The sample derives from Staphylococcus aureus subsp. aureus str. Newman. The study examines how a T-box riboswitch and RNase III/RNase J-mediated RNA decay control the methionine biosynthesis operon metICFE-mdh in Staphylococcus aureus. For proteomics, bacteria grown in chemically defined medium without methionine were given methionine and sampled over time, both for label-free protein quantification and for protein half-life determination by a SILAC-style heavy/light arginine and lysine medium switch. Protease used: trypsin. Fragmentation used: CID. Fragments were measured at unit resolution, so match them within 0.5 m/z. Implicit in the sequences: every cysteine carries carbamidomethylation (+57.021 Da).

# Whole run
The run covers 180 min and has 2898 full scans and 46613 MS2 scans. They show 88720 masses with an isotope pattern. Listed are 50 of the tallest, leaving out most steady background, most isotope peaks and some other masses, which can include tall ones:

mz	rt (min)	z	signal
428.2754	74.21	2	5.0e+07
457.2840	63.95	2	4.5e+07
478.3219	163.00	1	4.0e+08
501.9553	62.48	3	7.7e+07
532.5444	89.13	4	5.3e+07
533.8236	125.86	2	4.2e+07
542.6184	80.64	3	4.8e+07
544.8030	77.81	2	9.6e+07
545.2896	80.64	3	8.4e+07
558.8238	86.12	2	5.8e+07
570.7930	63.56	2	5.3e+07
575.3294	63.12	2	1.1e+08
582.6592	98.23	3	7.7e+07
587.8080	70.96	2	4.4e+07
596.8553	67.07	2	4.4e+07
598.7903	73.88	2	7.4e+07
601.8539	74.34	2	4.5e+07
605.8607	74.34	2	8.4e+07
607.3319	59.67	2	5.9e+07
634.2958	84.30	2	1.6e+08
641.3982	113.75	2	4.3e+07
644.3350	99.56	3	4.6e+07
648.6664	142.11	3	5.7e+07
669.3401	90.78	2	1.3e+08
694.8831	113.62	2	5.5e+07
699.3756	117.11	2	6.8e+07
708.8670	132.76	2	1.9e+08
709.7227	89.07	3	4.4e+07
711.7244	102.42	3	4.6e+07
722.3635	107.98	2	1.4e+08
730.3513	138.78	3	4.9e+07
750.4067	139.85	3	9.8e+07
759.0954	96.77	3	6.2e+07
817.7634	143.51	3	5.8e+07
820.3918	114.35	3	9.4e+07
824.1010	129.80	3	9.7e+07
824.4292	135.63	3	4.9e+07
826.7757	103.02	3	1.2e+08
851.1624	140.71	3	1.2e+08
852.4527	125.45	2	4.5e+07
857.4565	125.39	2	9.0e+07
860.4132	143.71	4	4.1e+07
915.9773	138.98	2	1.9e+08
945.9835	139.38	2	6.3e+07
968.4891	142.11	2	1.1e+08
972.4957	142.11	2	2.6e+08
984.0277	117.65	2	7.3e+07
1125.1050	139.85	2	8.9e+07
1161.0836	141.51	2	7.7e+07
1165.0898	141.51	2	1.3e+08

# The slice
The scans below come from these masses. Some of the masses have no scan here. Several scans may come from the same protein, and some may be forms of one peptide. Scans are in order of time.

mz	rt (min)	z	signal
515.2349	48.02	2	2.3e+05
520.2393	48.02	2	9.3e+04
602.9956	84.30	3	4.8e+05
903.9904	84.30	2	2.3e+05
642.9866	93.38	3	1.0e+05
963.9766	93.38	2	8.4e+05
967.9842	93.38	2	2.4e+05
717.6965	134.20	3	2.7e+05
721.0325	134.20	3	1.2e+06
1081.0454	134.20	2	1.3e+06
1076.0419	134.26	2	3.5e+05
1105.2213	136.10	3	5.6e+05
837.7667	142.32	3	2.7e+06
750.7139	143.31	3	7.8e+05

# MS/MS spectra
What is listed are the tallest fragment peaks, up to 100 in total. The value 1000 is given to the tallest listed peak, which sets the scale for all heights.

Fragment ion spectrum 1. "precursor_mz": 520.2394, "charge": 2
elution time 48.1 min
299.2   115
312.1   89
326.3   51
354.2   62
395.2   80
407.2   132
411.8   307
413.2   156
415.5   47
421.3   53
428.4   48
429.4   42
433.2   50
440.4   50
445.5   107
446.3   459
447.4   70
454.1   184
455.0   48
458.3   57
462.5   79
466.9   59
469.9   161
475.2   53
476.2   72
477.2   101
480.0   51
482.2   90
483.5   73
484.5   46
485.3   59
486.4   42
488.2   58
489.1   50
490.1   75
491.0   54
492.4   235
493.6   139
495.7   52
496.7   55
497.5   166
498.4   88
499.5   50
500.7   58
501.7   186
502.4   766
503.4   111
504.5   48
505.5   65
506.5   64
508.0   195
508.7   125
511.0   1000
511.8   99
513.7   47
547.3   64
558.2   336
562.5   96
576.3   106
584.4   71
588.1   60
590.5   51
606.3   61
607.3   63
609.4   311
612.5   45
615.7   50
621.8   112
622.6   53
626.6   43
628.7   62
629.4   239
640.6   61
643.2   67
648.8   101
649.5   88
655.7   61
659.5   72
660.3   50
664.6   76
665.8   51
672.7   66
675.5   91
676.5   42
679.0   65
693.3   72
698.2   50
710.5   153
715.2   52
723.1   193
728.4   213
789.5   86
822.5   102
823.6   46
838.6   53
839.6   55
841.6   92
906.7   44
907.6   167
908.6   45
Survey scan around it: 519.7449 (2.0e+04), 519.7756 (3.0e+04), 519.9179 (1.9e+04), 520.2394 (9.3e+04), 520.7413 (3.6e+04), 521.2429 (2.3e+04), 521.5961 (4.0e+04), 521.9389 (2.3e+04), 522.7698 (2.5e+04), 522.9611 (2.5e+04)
Identified fragments:
299.2 y_2
446.3 y_3
609.4 y_4
710.5 y_5
312.1 b_3-H2O
413.2 b_4-H2O
576.3 b_5-H2O
511.0 prec-H2O++
447.4 y_3 isotope
Top candidate: EAETYFNR(+10.01)
Confidence: almost certain, 99%
Protein: Uncharacterized protein (NWMN_1739, A0A0H3KDJ8)

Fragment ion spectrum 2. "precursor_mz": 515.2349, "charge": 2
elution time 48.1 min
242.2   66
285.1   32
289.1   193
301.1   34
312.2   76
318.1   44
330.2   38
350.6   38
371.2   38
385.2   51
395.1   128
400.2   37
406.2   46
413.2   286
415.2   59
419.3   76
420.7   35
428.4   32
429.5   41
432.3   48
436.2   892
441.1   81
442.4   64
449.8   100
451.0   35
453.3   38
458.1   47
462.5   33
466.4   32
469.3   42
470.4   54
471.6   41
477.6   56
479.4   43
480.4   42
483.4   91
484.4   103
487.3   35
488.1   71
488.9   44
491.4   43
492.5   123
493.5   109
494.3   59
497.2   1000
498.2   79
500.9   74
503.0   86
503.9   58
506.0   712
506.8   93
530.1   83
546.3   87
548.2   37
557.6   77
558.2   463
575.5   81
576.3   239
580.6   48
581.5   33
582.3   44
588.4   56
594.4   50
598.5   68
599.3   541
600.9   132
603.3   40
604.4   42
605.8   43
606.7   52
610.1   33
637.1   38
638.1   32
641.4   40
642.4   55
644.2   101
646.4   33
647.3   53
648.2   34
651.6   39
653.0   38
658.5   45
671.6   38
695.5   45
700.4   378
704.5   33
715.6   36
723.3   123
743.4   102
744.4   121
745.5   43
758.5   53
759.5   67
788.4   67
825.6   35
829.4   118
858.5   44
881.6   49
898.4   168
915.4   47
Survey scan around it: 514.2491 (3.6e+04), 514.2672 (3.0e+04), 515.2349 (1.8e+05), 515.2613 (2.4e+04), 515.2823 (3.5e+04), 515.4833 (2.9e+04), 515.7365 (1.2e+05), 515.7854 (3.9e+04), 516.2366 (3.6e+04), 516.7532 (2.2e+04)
Compared with scan 1, the neutral mass is about 10.01 Da lighter. Moved by the same mass: that scan's y_2 to 289.1, y_3 to 436.2, y_4 to 599.3, y_5 to 700.4.
Identified fragments:
289.1 y_2
436.2 y_3
599.3 y_4
700.4 y_5
829.4 y_6
330.2 b_3
312.2 b_3-H2O
413.2 b_4-H2O
576.3 b_5-H2O
723.3 b_6-H2O
506.0 prec-H2O++
Top candidate: EAETYFNR
Confidence: almost certain, 99%
Protein: Uncharacterized protein (NWMN_1739, A0A0H3KDJ8)

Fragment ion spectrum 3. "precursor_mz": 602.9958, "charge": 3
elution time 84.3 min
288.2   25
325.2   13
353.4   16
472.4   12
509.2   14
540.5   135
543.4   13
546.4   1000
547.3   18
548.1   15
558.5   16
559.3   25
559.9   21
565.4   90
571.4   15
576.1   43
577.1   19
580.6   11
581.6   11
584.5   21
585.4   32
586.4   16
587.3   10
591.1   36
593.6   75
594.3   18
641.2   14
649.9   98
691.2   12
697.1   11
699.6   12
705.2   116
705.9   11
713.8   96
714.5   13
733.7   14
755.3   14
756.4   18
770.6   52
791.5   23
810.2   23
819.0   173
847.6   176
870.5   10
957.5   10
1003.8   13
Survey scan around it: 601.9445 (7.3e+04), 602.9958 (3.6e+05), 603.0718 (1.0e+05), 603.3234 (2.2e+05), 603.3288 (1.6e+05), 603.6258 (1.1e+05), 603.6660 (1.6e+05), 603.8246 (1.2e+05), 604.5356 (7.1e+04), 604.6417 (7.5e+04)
Identified fragments:
576.1 y_11++
649.9 y_12++
713.8 y_13++
770.6 y_14++
819.0 y_15++
847.6 y_16++
565.4 y_16+++
705.2 y_13-H2O++
540.5 y_15-H2O+++
Top candidate: LGPLQFGHSNGQVFLGK(+8.01)
Confidence: almost certain, 99%
Protein: ATP-dependent zinc metalloprotease FtsH (ftsH, A0A0H3KEJ6)

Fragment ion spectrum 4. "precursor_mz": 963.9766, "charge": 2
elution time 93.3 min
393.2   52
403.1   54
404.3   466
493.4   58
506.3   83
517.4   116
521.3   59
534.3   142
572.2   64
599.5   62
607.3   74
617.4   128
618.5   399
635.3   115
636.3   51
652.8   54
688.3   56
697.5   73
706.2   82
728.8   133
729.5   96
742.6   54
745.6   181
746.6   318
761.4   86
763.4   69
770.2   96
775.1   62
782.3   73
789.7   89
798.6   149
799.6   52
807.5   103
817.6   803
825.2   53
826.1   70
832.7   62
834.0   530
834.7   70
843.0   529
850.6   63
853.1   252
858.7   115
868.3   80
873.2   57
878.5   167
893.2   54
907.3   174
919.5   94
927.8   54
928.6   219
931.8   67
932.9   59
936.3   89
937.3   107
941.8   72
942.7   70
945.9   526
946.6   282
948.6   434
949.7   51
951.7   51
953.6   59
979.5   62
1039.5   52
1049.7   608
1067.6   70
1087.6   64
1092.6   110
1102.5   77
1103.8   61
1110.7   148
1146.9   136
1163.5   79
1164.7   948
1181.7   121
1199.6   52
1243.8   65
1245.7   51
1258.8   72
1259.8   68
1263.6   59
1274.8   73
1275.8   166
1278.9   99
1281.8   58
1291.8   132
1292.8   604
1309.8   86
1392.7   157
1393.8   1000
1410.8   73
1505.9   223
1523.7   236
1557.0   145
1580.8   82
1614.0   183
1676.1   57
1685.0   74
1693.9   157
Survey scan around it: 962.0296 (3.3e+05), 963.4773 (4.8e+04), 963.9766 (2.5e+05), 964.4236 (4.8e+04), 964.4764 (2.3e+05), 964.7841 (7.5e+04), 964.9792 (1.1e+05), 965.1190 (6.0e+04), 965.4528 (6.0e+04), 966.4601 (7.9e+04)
Identified fragments:
404.3 y_4
517.4 y_5
618.5 y_6
746.6 y_7
817.6 y_8
948.6 y_9
1049.7 y_10
1164.7 y_11
1292.8 y_12
1393.8 y_13
697.5 y_13++
1557.0 y_14
1614.0 y_15
807.5 y_15++
1685.0 y_16
843.0 y_16++
534.3 b_5
635.3 b_6
763.4 b_7
878.5 b_8
979.5 b_9
1110.7 b_10
1181.7 b_11
1309.8 b_12
1410.8 b_13
1523.7 b_14
1580.8 b_15
1693.9 b_16
729.5 y_7-NH3
1274.8 y_12-H2O
770.2 y_14-H2O++
798.6 y_15-H2O++
834.0 y_16-H2O++
617.4 b_6-H2O
745.6 b_7-H2O
1092.6 b_10-H2O
1163.5 b_11-H2O
1392.7 b_13-H2O
1505.9 b_14-H2O
506.3 a_5
607.3 a_6
850.6 a_8
636.3 b_6 isotope
949.7 y_9 isotope
Top candidate: IEAGYTQDTMAQTIGLSK
Confidence: almost certain, 99%
Protein: Uncharacterized protein (NWMN_1739, A0A0H3KDJ8)

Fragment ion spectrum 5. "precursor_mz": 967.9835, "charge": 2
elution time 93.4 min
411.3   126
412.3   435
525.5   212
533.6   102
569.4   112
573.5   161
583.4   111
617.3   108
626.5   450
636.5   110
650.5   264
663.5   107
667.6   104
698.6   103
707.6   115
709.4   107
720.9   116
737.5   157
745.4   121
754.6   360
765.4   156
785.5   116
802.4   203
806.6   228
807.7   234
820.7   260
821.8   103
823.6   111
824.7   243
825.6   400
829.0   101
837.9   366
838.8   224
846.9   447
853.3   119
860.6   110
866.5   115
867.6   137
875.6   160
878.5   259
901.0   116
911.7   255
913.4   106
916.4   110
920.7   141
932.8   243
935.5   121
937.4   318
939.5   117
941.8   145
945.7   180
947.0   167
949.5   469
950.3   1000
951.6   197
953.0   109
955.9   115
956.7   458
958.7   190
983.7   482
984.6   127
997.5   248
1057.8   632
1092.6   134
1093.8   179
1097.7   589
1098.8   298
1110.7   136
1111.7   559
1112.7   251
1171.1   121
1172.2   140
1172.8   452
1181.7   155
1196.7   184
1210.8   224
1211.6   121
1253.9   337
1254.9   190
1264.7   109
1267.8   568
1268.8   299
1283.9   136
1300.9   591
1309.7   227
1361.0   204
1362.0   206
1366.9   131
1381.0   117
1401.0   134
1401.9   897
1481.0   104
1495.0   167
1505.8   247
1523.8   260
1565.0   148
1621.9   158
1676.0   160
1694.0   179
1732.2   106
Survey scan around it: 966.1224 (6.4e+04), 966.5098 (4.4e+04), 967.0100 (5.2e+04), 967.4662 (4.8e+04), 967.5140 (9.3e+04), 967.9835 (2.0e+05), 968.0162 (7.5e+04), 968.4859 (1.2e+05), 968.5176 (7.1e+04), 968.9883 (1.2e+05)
Relative to scan 4, this peptide measures about 8.01 Da heavier. Shared peaks include that scan's b_8, b_10, b_11, b_12, b_14 and b_16. Shifted by that mass: that scan's y_4 to 412.3, y_5 to 525.5, y_6 to 626.5, y_7 to 754.6, y_8 to 825.6.
Identified fragments:
412.3 y_4
525.5 y_5
626.5 y_6
754.6 y_7
825.6 y_8
956.7 y_9
1057.8 y_10
1172.8 y_11
1300.9 y_12
1401.9 y_13
1565.0 y_14
1621.9 y_15
846.9 y_16++
911.7 y_17++
878.5 b_8
1110.7 b_10
1181.7 b_11
1309.7 b_12
1523.8 b_14
1694.0 b_16
617.3 b_6-H2O
1092.6 b_10-H2O
1505.8 b_14-H2O
951.6 a_9
1676.0 b_16-H2O or y_16-NH3
Top candidate: IEAGYTQDTMAQTIGLSK(+8.01)
Confidence: almost certain, 99%
Protein: Uncharacterized protein (NWMN_1739, A0A0H3KDJ8)

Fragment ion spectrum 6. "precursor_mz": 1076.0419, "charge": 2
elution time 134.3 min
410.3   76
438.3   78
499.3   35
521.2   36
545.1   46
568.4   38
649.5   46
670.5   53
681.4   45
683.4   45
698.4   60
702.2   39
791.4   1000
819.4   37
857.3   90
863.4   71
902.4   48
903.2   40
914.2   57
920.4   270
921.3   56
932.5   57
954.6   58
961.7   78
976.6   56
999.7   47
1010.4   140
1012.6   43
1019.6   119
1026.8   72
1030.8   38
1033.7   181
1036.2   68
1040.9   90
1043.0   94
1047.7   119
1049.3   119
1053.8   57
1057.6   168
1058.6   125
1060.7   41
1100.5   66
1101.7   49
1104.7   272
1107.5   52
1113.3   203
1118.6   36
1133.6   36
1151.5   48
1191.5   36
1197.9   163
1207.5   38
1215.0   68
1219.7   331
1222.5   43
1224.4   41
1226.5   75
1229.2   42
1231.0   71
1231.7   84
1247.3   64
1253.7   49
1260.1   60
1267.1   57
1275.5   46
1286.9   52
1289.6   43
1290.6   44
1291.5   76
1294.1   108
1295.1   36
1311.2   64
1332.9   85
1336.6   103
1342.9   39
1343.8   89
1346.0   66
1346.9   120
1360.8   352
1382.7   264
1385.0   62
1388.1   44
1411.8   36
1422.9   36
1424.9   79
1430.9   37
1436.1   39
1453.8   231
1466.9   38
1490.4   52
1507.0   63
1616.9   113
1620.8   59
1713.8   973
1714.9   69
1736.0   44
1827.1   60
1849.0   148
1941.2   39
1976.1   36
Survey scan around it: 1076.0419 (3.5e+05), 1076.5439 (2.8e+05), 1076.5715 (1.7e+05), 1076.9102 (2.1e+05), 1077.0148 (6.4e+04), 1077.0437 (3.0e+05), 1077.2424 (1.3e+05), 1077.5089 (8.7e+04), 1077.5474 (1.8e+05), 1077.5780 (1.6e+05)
Identified fragments:
791.4 y_6
920.4 y_7
1033.7 y_8
1104.7 y_9
1219.7 y_10
1382.7 y_11
1453.8 y_12
1616.9 y_13
1713.8 y_14
857.3 y_14++
1827.1 y_15
914.2 y_15++
438.3 b_4
698.4 b_6
932.5 b_8
1047.7 b_9
1118.6 b_10
1231.7 b_11
1360.8 b_12
1620.8 b_14
1849.0 b_16
681.4 b_6-NH3
1343.8 b_12-NH3
410.3 a_4
670.5 a_6
1019.6 y_17++ or a_9
921.3 y_7 isotope
1714.9 y_14 isotope
Top candidate: LPNLPYAYDALEPYIDQR
Confidence: almost certain, 99%
Protein: Superoxide dismutase [Mn/Fe] 2 (sodM, P66830)

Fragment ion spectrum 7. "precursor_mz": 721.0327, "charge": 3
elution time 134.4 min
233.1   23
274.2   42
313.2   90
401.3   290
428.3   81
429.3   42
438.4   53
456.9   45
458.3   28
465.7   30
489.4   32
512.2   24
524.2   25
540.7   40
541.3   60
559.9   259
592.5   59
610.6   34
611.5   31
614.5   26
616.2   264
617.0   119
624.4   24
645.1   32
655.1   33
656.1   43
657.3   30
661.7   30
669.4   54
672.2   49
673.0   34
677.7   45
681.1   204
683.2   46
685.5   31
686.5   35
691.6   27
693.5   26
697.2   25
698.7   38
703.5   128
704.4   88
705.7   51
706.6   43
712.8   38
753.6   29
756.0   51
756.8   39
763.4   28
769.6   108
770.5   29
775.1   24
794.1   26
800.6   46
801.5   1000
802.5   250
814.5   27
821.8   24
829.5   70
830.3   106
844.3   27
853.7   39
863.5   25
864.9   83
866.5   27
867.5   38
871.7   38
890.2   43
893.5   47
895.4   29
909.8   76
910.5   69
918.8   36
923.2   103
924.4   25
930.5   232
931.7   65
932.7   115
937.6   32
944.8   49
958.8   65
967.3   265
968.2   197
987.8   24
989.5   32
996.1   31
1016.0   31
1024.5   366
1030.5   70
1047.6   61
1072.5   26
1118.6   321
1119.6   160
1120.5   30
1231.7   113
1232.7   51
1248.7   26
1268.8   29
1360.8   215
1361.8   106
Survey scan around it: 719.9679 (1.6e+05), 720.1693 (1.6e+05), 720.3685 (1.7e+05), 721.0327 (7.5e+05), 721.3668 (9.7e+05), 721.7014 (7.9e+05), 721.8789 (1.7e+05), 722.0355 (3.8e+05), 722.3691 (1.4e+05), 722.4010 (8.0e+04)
Relative to scan 6, this peptide measures about 10.01 Da heavier. The peaks in common include scan 6's b_4, b_8, b_9, b_10, b_11 and b_12. Shifted by that mass: scan 6's y_6 to 801.5, y_7 to 930.5.
Identified fragments:
313.2 y_2
428.3 y_3
541.3 y_4
704.4 y_5
801.5 y_6
401.3 y_6++
930.5 y_7
1024.5 y_17++
438.4 b_4
769.6 b_7
932.7 b_8
1047.6 b_9
1118.6 b_10
559.9 b_10++
1231.7 b_11
616.2 b_11++
1360.8 b_12
681.1 b_12++
867.5 b_15++
770.5 b_7 isotope
802.5 y_6 isotope
931.7 y_7 isotope
1119.6 b_10 isotope
1232.7 b_11 isotope
1361.8 b_12 isotope
Top candidate: LPNLPYAYDALEPYIDQR(+10.01)
Confidence: almost certain, 99%
Protein: Superoxide dismutase [Mn/Fe] 2 (sodM, P66830)

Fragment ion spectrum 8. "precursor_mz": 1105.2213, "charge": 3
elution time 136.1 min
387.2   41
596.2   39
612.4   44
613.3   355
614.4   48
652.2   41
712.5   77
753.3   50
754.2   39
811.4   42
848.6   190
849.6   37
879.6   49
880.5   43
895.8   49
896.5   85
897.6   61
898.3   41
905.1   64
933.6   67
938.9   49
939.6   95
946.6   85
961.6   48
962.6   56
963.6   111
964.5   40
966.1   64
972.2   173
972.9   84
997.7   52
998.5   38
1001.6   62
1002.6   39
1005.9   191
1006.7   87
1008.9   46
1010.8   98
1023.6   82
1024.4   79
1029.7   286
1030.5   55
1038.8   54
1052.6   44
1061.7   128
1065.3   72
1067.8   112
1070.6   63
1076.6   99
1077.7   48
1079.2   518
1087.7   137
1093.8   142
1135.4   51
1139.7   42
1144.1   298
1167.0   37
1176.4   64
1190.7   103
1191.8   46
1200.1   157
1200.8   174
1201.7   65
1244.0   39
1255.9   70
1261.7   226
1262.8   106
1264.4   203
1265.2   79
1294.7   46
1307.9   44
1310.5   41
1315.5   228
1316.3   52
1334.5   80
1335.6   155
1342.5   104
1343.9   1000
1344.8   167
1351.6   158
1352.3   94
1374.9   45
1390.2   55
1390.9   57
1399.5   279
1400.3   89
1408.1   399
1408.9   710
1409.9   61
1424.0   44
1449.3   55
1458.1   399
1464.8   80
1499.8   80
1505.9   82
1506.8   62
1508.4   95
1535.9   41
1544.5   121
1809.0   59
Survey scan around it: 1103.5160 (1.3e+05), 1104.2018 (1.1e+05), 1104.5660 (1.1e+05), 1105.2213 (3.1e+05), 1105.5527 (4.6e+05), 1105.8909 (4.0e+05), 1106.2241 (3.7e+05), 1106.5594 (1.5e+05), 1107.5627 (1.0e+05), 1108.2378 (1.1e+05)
Identified fragments:
387.2 y_3
613.3 y_5
712.5 y_6
848.6 y_7
963.6 y_8
1076.6 y_9
1190.7 y_10
1261.7 y_11
1374.9 y_12
1505.9 y_13
946.6 y_17++
1010.8 y_18++
1079.2 y_19++
1144.1 y_20++
1200.1 y_21++
1315.5 y_23++
1343.9 y_24++
1408.1 y_25++
1458.1 y_26++
972.2 y_26+++
1508.4 y_27++
1005.9 y_27+++
1029.7 y_28+++
1067.8 y_29+++
1294.7 b_12
1809.0 b_17
905.1 b_17++
1351.6 b_25++
1139.7 b_11-H2O
614.4 y_5 isotope
849.6 y_7 isotope
964.5 y_8 isotope
1077.7 y_9 isotope
1191.8 y_10 isotope
1262.8 y_11 isotope
1506.8 y_13 isotope
Top candidate: LNATVEGTELEHQSLADMIANLDK(+8.01)VPEAMR(+10.01)
Confidence: almost certain, 99%
Protein: Superoxide dismutase [Mn/Fe] 2 (sodM, P66830)

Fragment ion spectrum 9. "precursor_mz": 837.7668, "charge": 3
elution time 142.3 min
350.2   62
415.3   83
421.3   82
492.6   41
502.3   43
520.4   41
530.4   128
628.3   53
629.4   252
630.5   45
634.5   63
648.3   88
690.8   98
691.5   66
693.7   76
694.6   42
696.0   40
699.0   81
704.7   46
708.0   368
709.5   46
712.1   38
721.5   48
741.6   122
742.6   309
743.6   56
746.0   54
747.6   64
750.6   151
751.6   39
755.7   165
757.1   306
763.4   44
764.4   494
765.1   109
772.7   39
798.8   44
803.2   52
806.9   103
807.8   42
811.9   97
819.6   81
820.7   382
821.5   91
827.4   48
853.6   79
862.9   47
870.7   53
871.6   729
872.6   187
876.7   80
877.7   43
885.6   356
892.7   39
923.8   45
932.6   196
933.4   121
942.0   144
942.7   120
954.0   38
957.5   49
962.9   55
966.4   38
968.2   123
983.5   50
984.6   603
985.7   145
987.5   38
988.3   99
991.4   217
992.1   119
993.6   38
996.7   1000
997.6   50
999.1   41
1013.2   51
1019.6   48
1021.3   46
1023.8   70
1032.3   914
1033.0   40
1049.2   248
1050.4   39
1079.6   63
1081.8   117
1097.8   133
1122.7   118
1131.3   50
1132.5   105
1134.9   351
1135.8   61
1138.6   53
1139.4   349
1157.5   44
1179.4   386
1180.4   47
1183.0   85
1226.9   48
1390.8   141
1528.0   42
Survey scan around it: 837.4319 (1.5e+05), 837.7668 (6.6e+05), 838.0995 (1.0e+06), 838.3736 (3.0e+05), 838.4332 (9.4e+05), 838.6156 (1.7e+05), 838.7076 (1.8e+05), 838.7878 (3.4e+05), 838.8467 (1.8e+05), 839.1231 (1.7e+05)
Identified fragments:
415.3 y_3
530.4 y_4
629.4 y_5
742.6 y_6
871.6 y_7
984.6 y_8
1097.8 y_9
1226.9 y_10
746.0 y_12++
932.6 y_15++
968.2 y_16++
996.7 y_17++
1032.3 y_18++
1081.8 y_19++
1139.4 y_20++
1183.0 y_21++
350.2 b_3
520.4 b_5
648.3 b_7
763.4 b_8
1157.5 b_11
708.0 b_13++
764.4 b_14++
820.7 b_15++
885.6 b_16++
942.0 b_17++
991.4 b_18++
1049.2 b_19++
1122.7 b_20++
1179.4 b_21++
853.6 y_7-H2O
502.3 b_5-H2O
699.0 b_13-H2O++
811.9 b_15-H2O++
876.7 b_16-H2O++
421.3 a_4
630.5 y_5 isotope
743.6 y_6 isotope
872.6 y_7 isotope
985.7 y_8 isotope
Top candidate: FSDVAGADEEK(+8.01)QELIEIVDFLK(+8.01)
Confidence: almost certain, 99%
Protein: ATP-dependent zinc metalloprotease FtsH (ftsH, A0A0H3KEJ6)

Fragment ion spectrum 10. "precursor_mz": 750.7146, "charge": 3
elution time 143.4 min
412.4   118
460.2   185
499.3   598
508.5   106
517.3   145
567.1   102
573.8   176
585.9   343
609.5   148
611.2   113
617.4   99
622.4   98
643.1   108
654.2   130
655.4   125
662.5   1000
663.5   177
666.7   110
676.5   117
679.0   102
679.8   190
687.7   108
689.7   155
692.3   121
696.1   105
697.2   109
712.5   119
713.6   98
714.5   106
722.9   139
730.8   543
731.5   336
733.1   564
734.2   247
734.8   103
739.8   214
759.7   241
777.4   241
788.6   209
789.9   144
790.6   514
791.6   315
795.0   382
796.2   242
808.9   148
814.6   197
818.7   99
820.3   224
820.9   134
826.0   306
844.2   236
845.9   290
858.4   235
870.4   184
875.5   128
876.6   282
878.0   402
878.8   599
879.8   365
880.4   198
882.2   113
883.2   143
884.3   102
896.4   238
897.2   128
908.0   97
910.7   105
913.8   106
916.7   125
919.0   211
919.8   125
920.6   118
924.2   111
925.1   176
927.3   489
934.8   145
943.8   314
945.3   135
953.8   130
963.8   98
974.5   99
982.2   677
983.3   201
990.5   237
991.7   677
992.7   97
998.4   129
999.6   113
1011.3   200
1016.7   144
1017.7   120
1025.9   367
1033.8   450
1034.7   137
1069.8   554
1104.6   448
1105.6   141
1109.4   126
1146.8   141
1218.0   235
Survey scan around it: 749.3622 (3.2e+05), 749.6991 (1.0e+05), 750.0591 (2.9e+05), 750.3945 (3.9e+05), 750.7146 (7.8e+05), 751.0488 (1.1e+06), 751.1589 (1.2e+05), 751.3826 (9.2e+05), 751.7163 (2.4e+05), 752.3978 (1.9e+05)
Identified fragments:
412.4 y_3
499.3 y_4
662.5 y_5
790.6 y_7
1146.8 y_10
916.7 y_16++
990.5 y_17++
1025.9 y_18++
991.7 b_9
1104.6 b_10
609.5 b_11++
666.7 b_12++
759.7 b_14++
795.0 b_15++
617.4 b_6-H2O
876.6 b_8 or b_16++
1033.8 y_9 or b_19++
663.5 y_5 isotope
791.6 y_7 isotope
992.7 b_9 isotope
1105.6 b_10 isotope
Top candidate: SLAFDTIQDILNEGAYSNLR(+10.01)
Confidence: almost certain, 99%
Protein: Methionyl-tRNA formyltransferase (fmt, A0A380DYN4)

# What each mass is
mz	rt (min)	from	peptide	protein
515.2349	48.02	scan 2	EAETYFNR	Uncharacterized protein (A0A0H3KDJ8)
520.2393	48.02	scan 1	EAETYFNR(+10.01)	Uncharacterized protein (A0A0H3KDJ8)
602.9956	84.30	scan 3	LGPLQFGHSNGQVFLGK(+8.01)	ftsH
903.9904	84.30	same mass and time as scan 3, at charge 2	LGPLQFGHSNGQVFLGK(+8.01)	ftsH
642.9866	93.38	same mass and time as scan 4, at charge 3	IEAGYTQDTMAQTIGLSK	Uncharacterized protein (A0A0H3KDJ8)
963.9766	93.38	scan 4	IEAGYTQDTMAQTIGLSK	Uncharacterized protein (A0A0H3KDJ8)
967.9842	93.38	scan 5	IEAGYTQDTMAQTIGLSK(+8.01)	Uncharacterized protein (A0A0H3KDJ8)
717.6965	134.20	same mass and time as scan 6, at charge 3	LPNLPYAYDALEPYIDQR	sodM
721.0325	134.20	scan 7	LPNLPYAYDALEPYIDQR(+10.01)	sodM
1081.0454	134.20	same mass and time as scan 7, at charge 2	LPNLPYAYDALEPYIDQR(+10.01)	sodM
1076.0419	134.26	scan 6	LPNLPYAYDALEPYIDQR	sodM
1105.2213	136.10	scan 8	LNATVEGTELEHQSLADMIANLDK(+8.01)VPEAMR(+10.01)	sodM
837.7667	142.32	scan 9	FSDVAGADEEK(+8.01)QELIEIVDFLK(+8.01)	ftsH
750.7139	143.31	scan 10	SLAFDTIQDILNEGAYSNLR(+10.01)	fmt

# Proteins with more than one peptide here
- Scans 1, 2, 4 and 5: 2 peptides of Uncharacterized protein (NWMN_1739, A0A0H3KDJ8). These scans cover residues 19-36 and 138-145 of its 154 residues.
- Scans 3 and 9: 2 peptides of ATP-dependent zinc metalloprotease FtsH (ftsH, A0A0H3KEJ6). These scans cover residues 164-185 and 524-540 of its 697 residues.
- Scans 6, 7 and 8: 2 peptides of Superoxide dismutase [Mn/Fe] 2 (sodM, P66830). These scans cover residues 5-22 and 39-68 of its 199 residues.